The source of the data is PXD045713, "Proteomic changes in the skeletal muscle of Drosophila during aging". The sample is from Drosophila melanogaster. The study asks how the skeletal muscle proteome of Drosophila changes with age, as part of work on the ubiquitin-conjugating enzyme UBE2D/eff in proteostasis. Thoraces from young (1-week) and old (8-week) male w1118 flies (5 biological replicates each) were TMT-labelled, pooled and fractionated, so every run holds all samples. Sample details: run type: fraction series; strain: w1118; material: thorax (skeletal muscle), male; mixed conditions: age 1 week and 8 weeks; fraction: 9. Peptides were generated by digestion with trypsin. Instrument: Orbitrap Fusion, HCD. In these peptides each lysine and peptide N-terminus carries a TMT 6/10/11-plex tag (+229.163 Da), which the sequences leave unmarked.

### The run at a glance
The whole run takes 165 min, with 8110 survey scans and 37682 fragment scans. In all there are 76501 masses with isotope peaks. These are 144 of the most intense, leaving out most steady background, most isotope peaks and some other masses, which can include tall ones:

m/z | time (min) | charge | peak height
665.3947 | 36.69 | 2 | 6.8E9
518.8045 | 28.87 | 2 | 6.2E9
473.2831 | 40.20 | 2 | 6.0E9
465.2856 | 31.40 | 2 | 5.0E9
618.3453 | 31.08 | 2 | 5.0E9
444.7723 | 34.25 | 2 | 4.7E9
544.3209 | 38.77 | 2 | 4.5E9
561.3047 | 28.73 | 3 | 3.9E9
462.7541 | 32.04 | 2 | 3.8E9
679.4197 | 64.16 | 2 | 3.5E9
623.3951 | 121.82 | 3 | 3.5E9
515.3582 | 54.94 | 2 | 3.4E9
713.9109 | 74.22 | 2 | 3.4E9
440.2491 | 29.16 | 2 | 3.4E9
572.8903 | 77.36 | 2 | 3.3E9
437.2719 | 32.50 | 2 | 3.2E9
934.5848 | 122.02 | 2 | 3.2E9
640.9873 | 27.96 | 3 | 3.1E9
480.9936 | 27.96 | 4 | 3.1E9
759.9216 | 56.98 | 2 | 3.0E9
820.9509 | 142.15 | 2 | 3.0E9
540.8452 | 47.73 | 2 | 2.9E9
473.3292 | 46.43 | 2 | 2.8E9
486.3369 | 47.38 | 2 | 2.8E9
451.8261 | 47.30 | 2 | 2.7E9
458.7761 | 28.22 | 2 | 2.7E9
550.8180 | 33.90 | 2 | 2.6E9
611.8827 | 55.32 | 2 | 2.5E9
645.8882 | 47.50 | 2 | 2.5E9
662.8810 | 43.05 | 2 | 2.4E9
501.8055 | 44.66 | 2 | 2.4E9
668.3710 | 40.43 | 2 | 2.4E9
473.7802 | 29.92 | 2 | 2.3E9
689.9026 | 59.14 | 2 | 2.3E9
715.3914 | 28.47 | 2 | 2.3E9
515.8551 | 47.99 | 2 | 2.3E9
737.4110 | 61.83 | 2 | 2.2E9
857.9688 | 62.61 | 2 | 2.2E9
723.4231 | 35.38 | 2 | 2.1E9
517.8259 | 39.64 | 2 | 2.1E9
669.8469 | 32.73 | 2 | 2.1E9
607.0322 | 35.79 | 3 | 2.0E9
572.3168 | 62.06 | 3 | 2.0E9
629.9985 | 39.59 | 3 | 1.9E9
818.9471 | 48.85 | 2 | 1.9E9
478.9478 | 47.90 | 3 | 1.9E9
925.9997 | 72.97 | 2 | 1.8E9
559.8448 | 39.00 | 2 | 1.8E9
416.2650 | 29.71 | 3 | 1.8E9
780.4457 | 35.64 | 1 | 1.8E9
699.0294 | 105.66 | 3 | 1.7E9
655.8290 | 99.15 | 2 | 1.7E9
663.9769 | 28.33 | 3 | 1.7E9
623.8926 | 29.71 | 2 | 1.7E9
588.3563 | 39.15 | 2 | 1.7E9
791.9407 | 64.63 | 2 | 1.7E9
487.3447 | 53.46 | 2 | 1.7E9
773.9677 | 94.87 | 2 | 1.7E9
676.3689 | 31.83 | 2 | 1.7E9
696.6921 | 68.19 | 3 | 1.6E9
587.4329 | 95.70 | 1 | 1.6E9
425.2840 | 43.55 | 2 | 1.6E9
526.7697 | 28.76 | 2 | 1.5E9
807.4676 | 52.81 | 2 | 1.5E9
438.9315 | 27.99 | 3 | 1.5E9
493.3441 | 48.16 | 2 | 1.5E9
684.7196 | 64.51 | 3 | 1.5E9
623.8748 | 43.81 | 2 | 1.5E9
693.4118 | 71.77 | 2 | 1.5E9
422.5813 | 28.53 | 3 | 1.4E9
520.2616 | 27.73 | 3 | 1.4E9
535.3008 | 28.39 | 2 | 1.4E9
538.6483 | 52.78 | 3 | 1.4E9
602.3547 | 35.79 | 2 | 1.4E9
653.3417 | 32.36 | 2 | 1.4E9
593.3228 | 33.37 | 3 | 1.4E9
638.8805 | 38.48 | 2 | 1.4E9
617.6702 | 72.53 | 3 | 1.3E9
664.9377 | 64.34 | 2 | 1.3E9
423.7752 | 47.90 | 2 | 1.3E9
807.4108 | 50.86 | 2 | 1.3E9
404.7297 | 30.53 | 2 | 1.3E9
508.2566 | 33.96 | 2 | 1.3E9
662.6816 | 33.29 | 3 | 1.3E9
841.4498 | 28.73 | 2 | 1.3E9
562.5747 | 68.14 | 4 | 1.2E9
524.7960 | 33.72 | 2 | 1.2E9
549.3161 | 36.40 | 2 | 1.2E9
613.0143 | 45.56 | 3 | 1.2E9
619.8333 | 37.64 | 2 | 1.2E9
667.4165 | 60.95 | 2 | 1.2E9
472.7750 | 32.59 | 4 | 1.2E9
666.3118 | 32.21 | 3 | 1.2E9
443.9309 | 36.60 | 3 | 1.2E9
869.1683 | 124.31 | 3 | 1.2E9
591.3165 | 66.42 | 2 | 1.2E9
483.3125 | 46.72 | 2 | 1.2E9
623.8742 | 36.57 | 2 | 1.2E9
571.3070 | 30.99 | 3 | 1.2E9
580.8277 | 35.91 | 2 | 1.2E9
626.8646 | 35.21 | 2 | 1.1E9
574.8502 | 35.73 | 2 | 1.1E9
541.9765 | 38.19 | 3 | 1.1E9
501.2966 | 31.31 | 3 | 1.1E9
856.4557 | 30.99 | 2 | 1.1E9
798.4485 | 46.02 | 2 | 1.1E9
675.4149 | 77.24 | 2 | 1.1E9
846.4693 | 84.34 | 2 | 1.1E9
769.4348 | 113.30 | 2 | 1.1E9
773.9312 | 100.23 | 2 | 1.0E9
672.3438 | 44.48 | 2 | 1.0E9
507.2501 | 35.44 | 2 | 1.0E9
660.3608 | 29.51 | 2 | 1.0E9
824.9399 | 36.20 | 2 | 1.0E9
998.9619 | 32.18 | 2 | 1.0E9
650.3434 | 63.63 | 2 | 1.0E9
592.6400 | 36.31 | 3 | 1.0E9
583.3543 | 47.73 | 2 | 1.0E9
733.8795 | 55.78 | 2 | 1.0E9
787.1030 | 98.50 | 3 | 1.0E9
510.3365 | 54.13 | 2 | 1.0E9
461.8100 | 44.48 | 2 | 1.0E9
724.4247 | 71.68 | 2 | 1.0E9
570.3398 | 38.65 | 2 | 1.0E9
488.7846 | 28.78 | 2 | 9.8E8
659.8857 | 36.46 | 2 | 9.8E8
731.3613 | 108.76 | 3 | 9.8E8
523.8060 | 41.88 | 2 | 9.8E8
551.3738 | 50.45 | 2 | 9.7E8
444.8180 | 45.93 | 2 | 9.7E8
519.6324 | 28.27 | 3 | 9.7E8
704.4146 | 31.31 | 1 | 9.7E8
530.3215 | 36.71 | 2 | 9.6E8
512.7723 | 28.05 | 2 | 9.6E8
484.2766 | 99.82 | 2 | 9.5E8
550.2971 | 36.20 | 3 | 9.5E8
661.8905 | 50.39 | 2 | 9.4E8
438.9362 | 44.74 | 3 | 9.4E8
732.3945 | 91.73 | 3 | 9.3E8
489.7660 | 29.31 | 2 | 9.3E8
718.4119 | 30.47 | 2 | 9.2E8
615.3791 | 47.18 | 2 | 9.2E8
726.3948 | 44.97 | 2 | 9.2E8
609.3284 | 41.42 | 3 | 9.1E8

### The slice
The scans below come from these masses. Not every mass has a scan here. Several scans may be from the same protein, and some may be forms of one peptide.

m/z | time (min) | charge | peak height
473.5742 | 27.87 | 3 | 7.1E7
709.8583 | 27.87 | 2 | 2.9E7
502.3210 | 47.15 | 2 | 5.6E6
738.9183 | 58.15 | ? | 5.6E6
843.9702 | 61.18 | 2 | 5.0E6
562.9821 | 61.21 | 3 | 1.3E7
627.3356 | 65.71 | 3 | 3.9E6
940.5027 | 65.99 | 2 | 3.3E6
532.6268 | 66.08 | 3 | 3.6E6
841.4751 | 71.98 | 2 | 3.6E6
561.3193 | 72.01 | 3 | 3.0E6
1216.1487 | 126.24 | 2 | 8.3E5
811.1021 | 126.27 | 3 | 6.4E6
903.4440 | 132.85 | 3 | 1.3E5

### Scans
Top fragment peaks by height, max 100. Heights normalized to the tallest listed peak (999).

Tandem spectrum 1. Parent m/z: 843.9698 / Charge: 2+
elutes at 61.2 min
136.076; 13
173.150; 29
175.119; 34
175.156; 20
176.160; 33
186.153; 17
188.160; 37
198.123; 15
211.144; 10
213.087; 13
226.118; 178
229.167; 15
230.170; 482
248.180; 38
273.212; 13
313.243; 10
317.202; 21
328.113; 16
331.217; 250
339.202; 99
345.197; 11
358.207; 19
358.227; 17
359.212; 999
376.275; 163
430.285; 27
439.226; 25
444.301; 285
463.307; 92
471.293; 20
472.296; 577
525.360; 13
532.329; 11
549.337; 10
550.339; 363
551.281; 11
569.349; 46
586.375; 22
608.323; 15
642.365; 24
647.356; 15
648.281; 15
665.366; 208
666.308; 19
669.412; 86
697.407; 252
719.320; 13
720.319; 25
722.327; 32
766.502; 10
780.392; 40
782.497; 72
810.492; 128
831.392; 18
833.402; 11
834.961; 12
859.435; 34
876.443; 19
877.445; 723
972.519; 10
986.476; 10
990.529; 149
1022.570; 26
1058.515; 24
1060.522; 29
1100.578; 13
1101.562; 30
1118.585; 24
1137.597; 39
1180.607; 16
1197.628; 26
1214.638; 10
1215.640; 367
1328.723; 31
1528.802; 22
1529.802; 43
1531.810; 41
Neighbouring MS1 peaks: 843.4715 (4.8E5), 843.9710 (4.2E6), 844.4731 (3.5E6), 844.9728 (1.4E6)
Putative peptide: EIPQLPDDSSK, probability 99%
Annotation: 376.275 y1; 463.307 y2; 550.339 y3; 665.366 y4; 780.392 y5; 877.445 y6; 439.226 y6^2+; 990.529 y7; 1118.585 y8; 1215.640 y9; 608.323 y9^2+; 1328.723 y10; 359.212 b1; 472.296 b2; 569.349 b3; 697.407 b4; 810.492 b5; 1022.570 b7; 1137.597 b8; 532.329 y3-H2O; 647.356 y4-H2O; 859.435 y6-H2O; 972.519 y7-H2O; 1100.578 y8-H2O; 1101.562 y8-NH3; 551.281 y8-NH3^2+; 1197.628 y9-H2O; 331.217 a1; 444.301 a2; 669.412 a4; 782.497 a5; 834.961 precursor-H2O^2+; 198.123 int(PQ-CO); 211.144 int(IP); 213.087 int(PD); 226.118 int(PQ); 328.113 int(PDD); 339.202 int(IPQ); 666.308 int(PQLPDD); 230.170 intact tag

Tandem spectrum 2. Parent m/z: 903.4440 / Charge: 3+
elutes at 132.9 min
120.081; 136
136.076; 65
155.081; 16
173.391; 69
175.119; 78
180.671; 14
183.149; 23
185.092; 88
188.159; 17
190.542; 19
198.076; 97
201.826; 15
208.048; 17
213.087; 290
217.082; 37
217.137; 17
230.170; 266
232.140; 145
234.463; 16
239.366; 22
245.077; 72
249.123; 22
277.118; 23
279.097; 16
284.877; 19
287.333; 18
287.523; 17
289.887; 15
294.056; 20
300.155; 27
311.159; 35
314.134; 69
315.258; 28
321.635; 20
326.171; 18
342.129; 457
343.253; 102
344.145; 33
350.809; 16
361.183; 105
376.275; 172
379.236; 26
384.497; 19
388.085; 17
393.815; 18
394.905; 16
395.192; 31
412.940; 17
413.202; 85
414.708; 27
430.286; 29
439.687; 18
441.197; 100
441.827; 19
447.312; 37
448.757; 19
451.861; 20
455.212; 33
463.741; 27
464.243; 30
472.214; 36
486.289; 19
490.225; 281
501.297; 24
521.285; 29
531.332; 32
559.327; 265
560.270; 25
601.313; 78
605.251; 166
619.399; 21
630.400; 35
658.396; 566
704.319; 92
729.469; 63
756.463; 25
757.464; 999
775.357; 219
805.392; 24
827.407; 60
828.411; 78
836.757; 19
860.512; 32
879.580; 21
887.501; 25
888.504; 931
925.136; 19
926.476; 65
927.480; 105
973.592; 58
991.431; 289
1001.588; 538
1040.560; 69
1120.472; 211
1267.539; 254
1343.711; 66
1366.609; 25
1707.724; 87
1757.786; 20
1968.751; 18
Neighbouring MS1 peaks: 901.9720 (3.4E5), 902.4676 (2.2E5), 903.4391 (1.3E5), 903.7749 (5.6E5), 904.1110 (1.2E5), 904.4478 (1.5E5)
Putative peptide: LSEVVMLPDEVFESEAVDEEGR, probability 99%
Annotation: 175.119 y1; 232.140 y2; 361.183 y3; 490.225 y4; 605.251 y5; 704.319 y6; 775.357 y7; 991.431 y9; 1120.472 y10; 1267.539 y11; 1366.609 y12; 1707.724 y15; 343.253 b1; 430.286 b2; 559.327 b3; 658.396 b4; 757.464 b5; 888.504 b6; 1001.588 b7; 472.214 y4-H2O; 315.258 a1; 531.332 a3; 630.400 a4; 729.469 a5; 860.512 a6; 973.592 a7; 185.092 int(PD-CO); 213.087 int(PD); 217.082 int(SE); 245.077 int(DE); 249.123 int(FE-CO); 277.118 int(FE); 300.155 int(EAV); 326.171 int(LPD); 342.129 int(PDE); 344.145 int(DEV); 441.197 int(PDEV); 455.212 int(LPDE); 120.081 immonium F; 230.170 intact tag

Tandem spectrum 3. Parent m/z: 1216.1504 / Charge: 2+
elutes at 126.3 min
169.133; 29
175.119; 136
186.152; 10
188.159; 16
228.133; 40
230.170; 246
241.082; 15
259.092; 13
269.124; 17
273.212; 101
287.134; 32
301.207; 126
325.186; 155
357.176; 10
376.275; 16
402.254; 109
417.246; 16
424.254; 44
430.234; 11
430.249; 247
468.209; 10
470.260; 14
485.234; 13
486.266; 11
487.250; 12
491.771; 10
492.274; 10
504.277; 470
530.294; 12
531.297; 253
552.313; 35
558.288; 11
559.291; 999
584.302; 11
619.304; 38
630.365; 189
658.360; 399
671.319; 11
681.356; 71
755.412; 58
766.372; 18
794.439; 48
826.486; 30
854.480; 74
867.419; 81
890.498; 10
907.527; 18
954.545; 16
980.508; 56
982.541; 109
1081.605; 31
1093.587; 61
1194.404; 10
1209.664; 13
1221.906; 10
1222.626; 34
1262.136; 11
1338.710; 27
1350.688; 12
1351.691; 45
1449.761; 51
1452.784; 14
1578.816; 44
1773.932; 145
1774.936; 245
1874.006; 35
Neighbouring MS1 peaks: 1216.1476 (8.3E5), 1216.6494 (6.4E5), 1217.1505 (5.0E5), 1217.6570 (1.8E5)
Putative peptide: AEEVPVQVQEIITFDSLER, probability 99%
Annotation: 175.119 y1; 417.246 y3; 504.277 y4; 619.304 y5; 766.372 y6; 867.419 y7; 980.508 y8; 1093.587 y9; 1222.626 y10; 1350.688 y11; 1449.761 y12; 1773.932 y15; 301.207 b1; 430.249 b2; 559.291 b3; 658.360 b4; 755.412 b5; 854.480 b6; 982.541 b7; 1081.605 b8; 1209.664 b9; 1338.710 b10; 287.134 y2-NH3; 486.266 y4-H2O; 487.250 y4-NH3; 273.212 a1; 402.254 a2; 531.297 a3; 630.365 a4; 826.486 a6; 954.545 a7; 228.133 int(VQ); 241.082 int(EE-H2O); 259.092 int(EE); 325.186 int(PVQ); 357.176 int(VQE); 424.254 int(VPVQ); 470.260 int(VQEI); 485.234 int(QVQE); 552.313 int(PVQVQ); 681.356 int(PVQVQE); 230.170 intact tag; 1774.936 y15 M+1

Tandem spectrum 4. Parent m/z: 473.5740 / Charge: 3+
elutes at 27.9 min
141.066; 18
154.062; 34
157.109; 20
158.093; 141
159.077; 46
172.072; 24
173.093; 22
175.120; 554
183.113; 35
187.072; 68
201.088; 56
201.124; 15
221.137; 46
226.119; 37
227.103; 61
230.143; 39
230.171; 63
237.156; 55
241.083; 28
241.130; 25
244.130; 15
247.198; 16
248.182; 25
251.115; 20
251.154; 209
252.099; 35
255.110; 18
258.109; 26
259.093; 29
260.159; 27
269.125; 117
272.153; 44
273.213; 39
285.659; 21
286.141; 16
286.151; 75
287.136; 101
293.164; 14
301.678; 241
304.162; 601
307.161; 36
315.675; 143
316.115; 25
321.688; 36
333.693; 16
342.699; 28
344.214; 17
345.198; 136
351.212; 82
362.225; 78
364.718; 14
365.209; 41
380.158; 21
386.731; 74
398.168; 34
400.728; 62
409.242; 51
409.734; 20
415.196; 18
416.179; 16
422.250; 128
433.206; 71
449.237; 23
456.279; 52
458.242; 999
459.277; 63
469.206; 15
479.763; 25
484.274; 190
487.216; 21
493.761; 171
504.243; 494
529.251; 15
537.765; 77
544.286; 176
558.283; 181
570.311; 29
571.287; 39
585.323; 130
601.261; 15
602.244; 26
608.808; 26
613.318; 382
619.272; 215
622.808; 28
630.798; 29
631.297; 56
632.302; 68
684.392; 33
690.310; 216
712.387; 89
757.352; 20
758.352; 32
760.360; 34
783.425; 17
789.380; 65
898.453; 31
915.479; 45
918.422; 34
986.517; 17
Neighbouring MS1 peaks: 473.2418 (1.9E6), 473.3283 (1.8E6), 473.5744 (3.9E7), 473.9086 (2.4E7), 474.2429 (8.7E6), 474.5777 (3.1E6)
Putative peptide: DREVADAEER, probability 99%
Annotation: 175.120 y1; 304.162 y2; 433.206 y3; 504.243 y4; 619.272 y5; 690.310 y6; 789.380 y7; 918.422 y8; 537.765 y9^2+; 345.198 b1; 251.154 b2^2+; 315.675 b3^2+; 365.209 b4^2+; 400.728 b5^2+; 915.479 b6; 458.242 b6^2+; 986.517 b7; 493.761 b7^2+; 558.283 b8^2+; 622.808 b9^2+; 157.109 y1-H2O; 158.093 y1-NH3; 286.151 y2-H2O; 287.136 y2-NH3; 415.196 y3-H2O; 416.179 y3-NH3; 487.216 y4-NH3; 601.261 y5-H2O; 602.244 y5-NH3; 529.251 y9-NH3^2+; 484.274 b2-NH3; 613.318 b3-NH3; 307.161 b3-NH3^2+; 712.387 b4-NH3; 783.425 b5-NH3; 898.453 b6-NH3; 449.237 b6-H2O^2+; 159.077 int(AD-CO); 173.093 int(AE-CO); 187.072 int(AD); 201.088 int(AE); 241.083 int(EE-H2O); 258.109 int(ADA); 259.093 int(EE); 286.141 int(VAD); 316.115 int(DAE); 230.171 intact tag

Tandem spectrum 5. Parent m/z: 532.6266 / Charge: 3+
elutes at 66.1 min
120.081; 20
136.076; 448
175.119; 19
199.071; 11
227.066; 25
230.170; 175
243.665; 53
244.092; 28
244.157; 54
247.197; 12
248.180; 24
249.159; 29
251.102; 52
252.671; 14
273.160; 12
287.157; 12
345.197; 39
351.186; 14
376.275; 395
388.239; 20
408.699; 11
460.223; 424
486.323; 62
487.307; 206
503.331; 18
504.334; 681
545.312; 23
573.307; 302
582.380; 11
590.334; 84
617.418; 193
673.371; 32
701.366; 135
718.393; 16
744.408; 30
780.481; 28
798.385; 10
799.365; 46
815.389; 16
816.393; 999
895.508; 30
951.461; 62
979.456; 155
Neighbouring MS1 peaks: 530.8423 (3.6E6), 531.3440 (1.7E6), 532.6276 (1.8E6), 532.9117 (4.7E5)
Putative peptide: DDLQDYIQK, probability 99%
Annotation: 376.275 y1; 504.334 y2; 252.671 y2^2+; 617.418 y3; 780.481 y4; 895.508 y5; 345.197 b1; 460.223 b2; 573.307 b3; 701.366 b4; 816.393 b5; 979.456 b6; 486.323 y2-H2O; 487.307 y2-NH3; 244.157 y2-NH3^2+; 798.385 b5-H2O; 799.365 b5-NH3; 545.312 a3; 673.371 a4; 951.461 a6; 244.092 int(QD); 136.076 immonium Y; 230.170 intact tag

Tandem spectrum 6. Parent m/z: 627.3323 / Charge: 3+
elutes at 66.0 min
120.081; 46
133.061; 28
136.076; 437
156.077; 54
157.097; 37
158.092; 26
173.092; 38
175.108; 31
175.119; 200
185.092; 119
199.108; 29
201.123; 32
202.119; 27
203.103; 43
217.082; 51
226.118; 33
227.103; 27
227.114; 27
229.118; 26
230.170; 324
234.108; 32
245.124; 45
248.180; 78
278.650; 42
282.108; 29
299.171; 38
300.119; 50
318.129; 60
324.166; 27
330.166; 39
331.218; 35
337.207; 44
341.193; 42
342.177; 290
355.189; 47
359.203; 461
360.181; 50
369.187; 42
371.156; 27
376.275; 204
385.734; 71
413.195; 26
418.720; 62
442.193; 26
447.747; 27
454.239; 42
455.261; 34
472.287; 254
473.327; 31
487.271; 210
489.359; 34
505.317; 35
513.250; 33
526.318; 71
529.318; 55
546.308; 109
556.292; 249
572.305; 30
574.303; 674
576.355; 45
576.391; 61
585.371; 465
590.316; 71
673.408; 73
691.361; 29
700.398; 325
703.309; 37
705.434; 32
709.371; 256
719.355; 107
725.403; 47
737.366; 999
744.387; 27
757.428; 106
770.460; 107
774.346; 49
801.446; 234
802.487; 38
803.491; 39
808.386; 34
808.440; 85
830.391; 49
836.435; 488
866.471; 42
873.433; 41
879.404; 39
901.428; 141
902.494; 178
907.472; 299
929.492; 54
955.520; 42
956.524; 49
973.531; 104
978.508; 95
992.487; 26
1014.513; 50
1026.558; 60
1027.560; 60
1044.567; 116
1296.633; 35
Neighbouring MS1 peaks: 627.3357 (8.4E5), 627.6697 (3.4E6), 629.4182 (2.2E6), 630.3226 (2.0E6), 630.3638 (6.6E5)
Putative peptide: EQSYVAATTDIIPSR, probability 90%
Annotation: 175.119 y1; 359.203 y3; 472.287 y4; 585.371 y5; 700.398 y6; 801.446 y7; 902.494 y8; 973.531 y9; 1044.567 y10; 487.271 b2; 574.303 b3; 737.366 b4; 836.435 b5; 907.472 b6; 978.508 b7; 158.092 y1-NH3; 245.124 y2-NH3; 341.193 y3-H2O; 342.177 y3-NH3; 455.261 y4-NH3; 955.520 y9-H2O; 1026.558 y10-H2O; 556.292 b3-H2O; 719.355 b4-H2O; 331.218 a1; 546.308 a3; 709.371 a4; 808.440 a5; 157.097 int(PS-CO); 173.092 int(AT); 175.108 int(TT-CO); 185.092 int(PS); 201.123 int(DI-CO); 203.103 int(TT); 217.082 int(TD); 229.118 int(DI); 300.119 int(TTD-H2O); 318.129 int(TTD); 330.166 int(TDI); 136.076 immonium Y; 230.170 intact tag; 956.524 y9-H2O M+1; 1027.560 y10-H2O M+1

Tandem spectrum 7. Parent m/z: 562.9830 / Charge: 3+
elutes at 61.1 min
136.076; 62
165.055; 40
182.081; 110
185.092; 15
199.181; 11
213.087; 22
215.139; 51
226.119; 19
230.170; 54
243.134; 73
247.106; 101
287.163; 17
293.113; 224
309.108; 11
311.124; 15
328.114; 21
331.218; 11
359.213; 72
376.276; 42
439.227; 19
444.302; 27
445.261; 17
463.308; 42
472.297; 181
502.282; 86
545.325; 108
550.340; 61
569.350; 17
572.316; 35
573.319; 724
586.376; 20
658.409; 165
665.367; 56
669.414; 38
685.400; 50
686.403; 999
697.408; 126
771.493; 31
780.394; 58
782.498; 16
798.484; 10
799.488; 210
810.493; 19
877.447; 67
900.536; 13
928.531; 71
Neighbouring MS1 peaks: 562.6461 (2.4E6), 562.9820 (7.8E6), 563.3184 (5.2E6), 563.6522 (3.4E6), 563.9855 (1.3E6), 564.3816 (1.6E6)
The same neutral mass as scan 1, at another charge and at about the same time. Shared peaks include scan 1's b5, y1, y2, y3, y4, y5, y6 and y6^2+.
Putative peptide: EIPQLPDDSSK, probability 99%
Annotation: 376.276 y1; 463.308 y2; 550.340 y3; 665.367 y4; 780.394 y5; 877.447 y6; 439.227 y6^2+; 359.213 b1; 472.297 b2; 569.350 b3; 697.408 b4; 810.493 b5; 331.218 a1; 444.302 a2; 669.414 a4; 782.498 a5; 230.170 intact tag

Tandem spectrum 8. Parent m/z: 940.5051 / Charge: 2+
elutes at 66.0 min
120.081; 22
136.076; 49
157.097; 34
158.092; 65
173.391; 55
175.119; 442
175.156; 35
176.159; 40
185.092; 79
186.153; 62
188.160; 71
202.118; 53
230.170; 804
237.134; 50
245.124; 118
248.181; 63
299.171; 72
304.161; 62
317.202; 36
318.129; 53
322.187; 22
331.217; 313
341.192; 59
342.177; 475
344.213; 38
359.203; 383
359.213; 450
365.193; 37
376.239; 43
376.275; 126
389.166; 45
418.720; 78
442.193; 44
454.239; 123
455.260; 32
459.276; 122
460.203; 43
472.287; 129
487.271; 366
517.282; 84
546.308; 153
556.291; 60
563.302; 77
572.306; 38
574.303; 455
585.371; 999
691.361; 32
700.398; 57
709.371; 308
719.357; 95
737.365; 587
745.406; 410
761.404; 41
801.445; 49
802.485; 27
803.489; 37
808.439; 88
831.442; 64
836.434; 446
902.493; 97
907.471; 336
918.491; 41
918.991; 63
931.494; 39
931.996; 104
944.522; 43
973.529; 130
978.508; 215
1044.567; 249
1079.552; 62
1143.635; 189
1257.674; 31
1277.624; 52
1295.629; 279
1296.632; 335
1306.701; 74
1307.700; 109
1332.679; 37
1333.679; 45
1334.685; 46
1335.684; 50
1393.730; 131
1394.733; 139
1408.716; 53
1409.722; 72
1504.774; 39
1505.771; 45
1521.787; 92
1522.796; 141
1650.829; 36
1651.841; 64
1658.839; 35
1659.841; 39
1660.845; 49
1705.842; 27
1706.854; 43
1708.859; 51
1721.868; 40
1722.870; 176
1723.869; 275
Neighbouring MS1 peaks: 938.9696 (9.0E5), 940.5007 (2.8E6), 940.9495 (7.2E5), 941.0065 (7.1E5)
The same neutral mass as scan 6, at another charge and at about the same time. Shared peaks include scan 6's y3, y4, y5, y6, y7, y8, y9 and y10.
Putative peptide: EQSYVAATTDIIPSR, probability 99%
Annotation: 175.119 y1; 359.203 y3; 472.287 y4; 585.371 y5; 700.398 y6; 801.445 y7; 902.493 y8; 973.529 y9; 1044.567 y10; 1143.635 y11; 1306.701 y12; 1393.730 y13; 761.404 y14^2+; 359.213 b1; 487.271 b2; 574.303 b3; 737.365 b4; 836.434 b5; 907.471 b6; 978.508 b7; 1079.552 b8; 1295.629 b10; 1408.716 b11; 1521.787 b12; 158.092 y1-NH3; 245.124 y2-NH3; 341.192 y3-H2O; 342.177 y3-NH3; 455.260 y4-NH3; 556.291 b3-H2O; 719.357 b4-H2O; 1277.624 b10-H2O; 1504.774 b12-NH3; 331.217 a1; 459.276 a2; 546.308 a3; 709.371 a4; 808.439 a5; 931.494 precursor-H2O^2+; 931.996 precursor-NH3^2+; 157.097 int(PS-CO); 185.092 int(PS); 318.129 int(TTD); 389.166 int(ATTD); 136.076 immonium Y; 230.170 intact tag; 1296.632 b10 M+1; 1307.700 y12 M+1; 1394.733 y13 M+1; 1409.722 b11 M+1; 1505.771 b12-NH3 M+1; 1522.796 b12 M+1

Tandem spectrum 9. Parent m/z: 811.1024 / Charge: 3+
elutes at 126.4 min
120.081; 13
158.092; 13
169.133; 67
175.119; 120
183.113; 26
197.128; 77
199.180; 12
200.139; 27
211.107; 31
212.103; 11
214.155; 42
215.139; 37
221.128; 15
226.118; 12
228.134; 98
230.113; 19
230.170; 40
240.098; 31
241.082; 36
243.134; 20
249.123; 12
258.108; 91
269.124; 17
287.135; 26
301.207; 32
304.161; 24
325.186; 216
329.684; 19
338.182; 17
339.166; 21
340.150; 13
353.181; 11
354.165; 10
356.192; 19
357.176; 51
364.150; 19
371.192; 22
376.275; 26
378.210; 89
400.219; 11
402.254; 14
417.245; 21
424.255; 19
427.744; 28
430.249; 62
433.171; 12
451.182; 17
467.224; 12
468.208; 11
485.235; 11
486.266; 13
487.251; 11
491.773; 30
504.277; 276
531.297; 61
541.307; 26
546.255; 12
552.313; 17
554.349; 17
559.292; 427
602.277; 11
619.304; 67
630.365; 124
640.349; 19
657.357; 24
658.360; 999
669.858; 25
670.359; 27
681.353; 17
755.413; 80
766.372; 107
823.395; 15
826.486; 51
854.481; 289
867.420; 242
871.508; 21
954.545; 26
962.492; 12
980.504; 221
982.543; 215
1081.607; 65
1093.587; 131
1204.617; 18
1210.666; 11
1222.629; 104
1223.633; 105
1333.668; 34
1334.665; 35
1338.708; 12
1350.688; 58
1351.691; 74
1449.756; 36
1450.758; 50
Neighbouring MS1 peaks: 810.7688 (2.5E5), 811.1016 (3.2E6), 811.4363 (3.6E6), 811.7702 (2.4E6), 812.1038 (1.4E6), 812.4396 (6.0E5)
The same neutral mass as scan 3, at another charge and at about the same time. Shared peaks include that scan's y5, y6, y7, y8, y9, y10, y11 and y12.
Putative peptide: AEEVPVQVQEIITFDSLER, probability 99%
Annotation: 175.119 y1; 304.161 y2; 417.245 y3; 504.277 y4; 619.304 y5; 766.372 y6; 867.420 y7; 980.504 y8; 1093.587 y9; 1222.629 y10; 1350.688 y11; 1449.756 y12; 301.207 b1; 430.249 b2; 559.292 b3; 658.360 b4; 755.413 b5; 854.481 b6; 982.543 b7; 1081.607 b8; 1338.708 b10; 158.092 y1-NH3; 287.135 y2-NH3; 400.219 y3-NH3; 486.266 y4-H2O; 487.251 y4-NH3; 602.277 y5-NH3; 962.492 y8-H2O; 1204.617 y10-H2O; 1333.668 y11-NH3; 640.349 b4-H2O; 402.254 a2; 531.297 a3; 630.365 a4; 826.486 a6; 954.545 a7; 169.133 int(VP-CO); 197.128 int(VP); 200.139 int(VQ-CO); 215.139 int(IT); 221.128 int(TF-CO); 228.134 int(VQ); 230.113 int(QE-CO); 240.098 int(QE-H2O); 243.134 int(EI); 249.123 int(TF); 258.108 int(QE); 325.186 int(PVQ); 339.166 int(VQE-H2O); 353.181 int(QEI-H2O); 356.192 int(QVQ); 357.176 int(VQE); 364.150 int(TFD); 371.192 int(QEI); 424.255 int(VPVQ); 451.182 int(TFDS); 485.235 int(QVQE); 552.313 int(PVQVQ); 681.353 int(PVQVQE); 120.081 immonium F; 230.170 intact tag; 1223.633 y10 M+1; 1334.665 y11-NH3 M+1; 1351.691 y11 M+1; 1450.758 y12 M+1

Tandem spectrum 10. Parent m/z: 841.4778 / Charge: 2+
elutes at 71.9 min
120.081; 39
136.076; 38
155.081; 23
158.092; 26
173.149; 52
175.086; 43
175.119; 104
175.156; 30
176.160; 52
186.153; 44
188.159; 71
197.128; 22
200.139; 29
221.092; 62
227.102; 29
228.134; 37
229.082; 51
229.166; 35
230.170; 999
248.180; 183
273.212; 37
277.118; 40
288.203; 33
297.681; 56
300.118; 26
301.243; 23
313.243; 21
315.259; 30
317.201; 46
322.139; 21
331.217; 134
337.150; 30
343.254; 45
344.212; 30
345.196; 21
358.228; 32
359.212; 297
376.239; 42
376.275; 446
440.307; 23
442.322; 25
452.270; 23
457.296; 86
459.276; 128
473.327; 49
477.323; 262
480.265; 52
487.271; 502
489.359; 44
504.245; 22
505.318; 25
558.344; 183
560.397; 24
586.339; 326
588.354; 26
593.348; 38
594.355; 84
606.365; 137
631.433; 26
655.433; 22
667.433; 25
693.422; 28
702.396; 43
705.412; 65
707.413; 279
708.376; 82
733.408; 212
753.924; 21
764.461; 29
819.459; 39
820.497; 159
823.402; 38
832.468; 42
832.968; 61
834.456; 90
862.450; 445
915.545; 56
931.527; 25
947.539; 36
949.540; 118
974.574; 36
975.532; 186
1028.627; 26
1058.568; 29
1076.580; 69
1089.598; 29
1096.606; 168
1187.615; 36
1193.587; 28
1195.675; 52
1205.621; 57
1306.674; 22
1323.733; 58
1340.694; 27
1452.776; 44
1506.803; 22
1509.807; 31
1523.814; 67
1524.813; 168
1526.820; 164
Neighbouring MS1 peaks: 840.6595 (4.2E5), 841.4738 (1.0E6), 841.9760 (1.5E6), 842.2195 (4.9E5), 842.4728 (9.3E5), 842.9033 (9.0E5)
Putative peptide: EQVFEITETK, probability 99%
Annotation: 376.275 y1; 477.323 y2; 606.365 y3; 707.413 y4; 820.497 y5; 949.540 y6; 1096.606 y7; 1195.675 y8; 1323.733 y9; 359.212 b1; 487.271 b2; 586.339 b3; 733.408 b4; 862.450 b5; 975.532 b6; 1076.580 b7; 1205.621 b8; 1306.674 b9; 588.354 y3-H2O; 931.527 y6-H2O; 1058.568 b7-H2O; 1187.615 b8-H2O; 331.217 a1; 459.276 a2; 558.344 a3; 705.412 a4; 834.456 a5; 947.539 a6; 832.468 precursor-H2O^2+; 200.139 int(QV-CO); 228.134 int(QV); 277.118 int(FE); 504.245 int(QVFE); 120.081 immonium F; 230.170 intact tag; 832.968 precursor-H2O^2+ M+1

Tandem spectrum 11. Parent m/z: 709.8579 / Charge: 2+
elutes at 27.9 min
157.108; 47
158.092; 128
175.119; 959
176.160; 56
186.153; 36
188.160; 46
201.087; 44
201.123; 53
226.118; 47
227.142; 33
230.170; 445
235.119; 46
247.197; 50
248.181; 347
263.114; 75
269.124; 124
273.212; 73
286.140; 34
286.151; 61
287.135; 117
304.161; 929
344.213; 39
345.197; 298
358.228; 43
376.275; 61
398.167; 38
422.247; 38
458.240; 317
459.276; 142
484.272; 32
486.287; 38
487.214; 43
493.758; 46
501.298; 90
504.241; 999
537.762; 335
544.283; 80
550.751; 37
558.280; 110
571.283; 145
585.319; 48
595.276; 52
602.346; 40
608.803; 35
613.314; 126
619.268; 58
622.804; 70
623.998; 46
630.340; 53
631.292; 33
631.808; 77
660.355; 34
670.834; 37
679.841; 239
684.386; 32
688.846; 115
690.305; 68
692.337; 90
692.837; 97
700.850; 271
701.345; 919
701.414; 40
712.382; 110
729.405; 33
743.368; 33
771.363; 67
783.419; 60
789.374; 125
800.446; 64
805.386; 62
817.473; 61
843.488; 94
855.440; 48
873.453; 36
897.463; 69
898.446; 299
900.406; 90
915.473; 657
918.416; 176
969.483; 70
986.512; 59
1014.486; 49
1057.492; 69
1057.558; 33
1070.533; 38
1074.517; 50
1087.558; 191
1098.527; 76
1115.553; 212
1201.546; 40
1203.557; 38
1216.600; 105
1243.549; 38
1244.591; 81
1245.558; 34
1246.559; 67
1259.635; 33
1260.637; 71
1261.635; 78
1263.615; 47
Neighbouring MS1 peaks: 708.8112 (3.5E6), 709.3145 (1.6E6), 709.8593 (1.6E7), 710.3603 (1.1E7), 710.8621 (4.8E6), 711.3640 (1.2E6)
The same neutral mass as scan 4, in a different charge state and at about the same time. Shared peaks include scan 4's y1, y2, y4, y5, y6, y7, y8 and y9^2+.
Putative peptide: DREVADAEER, probability 99%
Annotation: 175.119 y1; 304.161 y2; 504.241 y4; 619.268 y5; 690.305 y6; 789.374 y7; 918.416 y8; 1074.517 y9; 537.762 y9^2+; 345.197 b1; 501.298 b2; 630.340 b3; 729.405 b4; 800.446 b5; 915.473 b6; 458.240 b6^2+; 986.512 b7; 493.758 b7^2+; 1115.553 b8; 558.280 b8^2+; 1244.591 b9; 622.804 b9^2+; 157.108 y1-H2O; 158.092 y1-NH3; 286.151 y2-H2O; 287.135 y2-NH3; 487.214 y4-NH3; 771.363 y7-H2O; 900.406 y8-H2O; 1057.492 y9-NH3; 484.272 b2-NH3; 613.314 b3-NH3; 712.382 b4-NH3; 783.419 b5-NH3; 897.463 b6-H2O; 898.446 b6-NH3; 969.483 b7-NH3; 1098.527 b8-NH3; 602.346 a3; 701.414 a4; 1087.558 a8; 1216.600 a9; 700.850 precursor-H2O^2+; 701.345 precursor-NH3^2+; 201.087 int(AE); 286.140 int(VAD); 230.170 intact tag

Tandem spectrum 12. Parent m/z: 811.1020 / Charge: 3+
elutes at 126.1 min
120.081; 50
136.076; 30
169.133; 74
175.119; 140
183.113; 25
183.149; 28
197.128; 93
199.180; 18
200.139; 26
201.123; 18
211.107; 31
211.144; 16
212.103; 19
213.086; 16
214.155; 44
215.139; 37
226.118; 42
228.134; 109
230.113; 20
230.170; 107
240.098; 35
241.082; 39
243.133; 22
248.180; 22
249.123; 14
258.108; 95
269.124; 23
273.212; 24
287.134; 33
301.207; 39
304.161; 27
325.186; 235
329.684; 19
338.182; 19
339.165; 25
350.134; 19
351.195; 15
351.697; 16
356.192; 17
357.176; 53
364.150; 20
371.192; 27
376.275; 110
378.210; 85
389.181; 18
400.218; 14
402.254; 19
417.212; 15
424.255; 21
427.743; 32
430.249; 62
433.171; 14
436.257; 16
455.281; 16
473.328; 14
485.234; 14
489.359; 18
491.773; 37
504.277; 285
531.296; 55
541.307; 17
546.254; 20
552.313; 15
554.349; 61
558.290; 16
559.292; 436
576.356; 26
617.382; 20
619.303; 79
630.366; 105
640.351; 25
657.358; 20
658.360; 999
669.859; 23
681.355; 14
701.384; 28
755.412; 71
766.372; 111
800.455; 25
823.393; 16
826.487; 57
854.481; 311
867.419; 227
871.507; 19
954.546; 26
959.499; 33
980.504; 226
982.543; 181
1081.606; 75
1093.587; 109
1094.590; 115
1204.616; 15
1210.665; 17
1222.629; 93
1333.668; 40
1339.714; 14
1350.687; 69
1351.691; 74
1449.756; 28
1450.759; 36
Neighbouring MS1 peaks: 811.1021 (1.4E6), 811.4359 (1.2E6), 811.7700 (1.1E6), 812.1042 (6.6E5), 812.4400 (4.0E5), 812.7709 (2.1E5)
Same precursor as scan 9 and at about the same time. Shared peaks include scan 9's y5, y6, y7, y8, y9, y10, y11 and y12.
Putative peptide: AEEVPVQVQEIITFDSLER, probability 99%
Annotation: 175.119 y1; 304.161 y2; 504.277 y4; 619.303 y5; 766.372 y6; 867.419 y7; 980.504 y8; 1093.587 y9; 1222.629 y10; 1350.687 y11; 1449.756 y12; 301.207 b1; 430.249 b2; 559.292 b3; 658.360 b4; 755.412 b5; 854.481 b6; 982.543 b7; 1081.606 b8; 287.134 y2-NH3; 400.218 y3-NH3; 1204.616 y10-H2O; 1333.668 y11-NH3; 640.351 b4-H2O; 273.212 a1; 402.254 a2; 531.296 a3; 630.366 a4; 826.487 a6; 954.546 a7; 169.133 int(VP-CO); 183.113 int(SL-H2O); 197.128 int(VP); 200.139 int(VQ-CO); 201.123 int(SL); 215.139 int(IT); 228.134 int(VQ); 230.113 int(QE-CO); 240.098 int(QE-H2O); 243.133 int(EI); 249.123 int(TF); 258.108 int(QE); 325.186 int(PVQ); 339.165 int(VQE-H2O); 350.134 int(FDS); 356.192 int(QVQ); 357.176 int(VQE); 364.150 int(TFD); 371.192 int(QEI); 424.255 int(VPVQ); 485.234 int(QVQE); 552.313 int(PVQVQ); 681.355 int(PVQVQE); 120.081 immonium F; 230.170 intact tag; 1094.590 y9 M+1; 1351.691 y11 M+1; 1450.759 y12 M+1

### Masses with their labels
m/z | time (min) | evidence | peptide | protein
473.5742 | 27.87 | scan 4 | DREVADAEER | sls
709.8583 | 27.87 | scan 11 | DREVADAEER | sls
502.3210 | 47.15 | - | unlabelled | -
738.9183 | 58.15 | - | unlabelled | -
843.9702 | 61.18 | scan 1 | EIPQLPDDSSK | sls
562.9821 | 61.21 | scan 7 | EIPQLPDDSSK | sls
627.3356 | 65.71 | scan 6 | EQSYVAATTDIIPSR | sls
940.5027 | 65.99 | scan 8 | EQSYVAATTDIIPSR | sls
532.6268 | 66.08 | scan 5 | DDLQDYIQK | sls
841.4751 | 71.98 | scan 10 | EQVFEITETK | sls
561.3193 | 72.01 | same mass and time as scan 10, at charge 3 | EQVFEITETK | sls
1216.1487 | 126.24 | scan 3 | AEEVPVQVQEIITFDSLER | sls
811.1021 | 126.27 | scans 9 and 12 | AEEVPVQVQEIITFDSLER | sls
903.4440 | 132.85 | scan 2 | LSEVVMLPDEVFESEAVDEEGR | sls

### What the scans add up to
- Scans 1, 2, 3, 4, 5, 6, 7, 8, 9, 10, 11 and 12: 7 peptides of Titin (sls, Q9I7U4). These scans cover residues 7358-7367, 7971-7989, 8843-8857, 11517-11538, 13023-13032, 13533-13543 and 13918-13926 of its 18141 residues.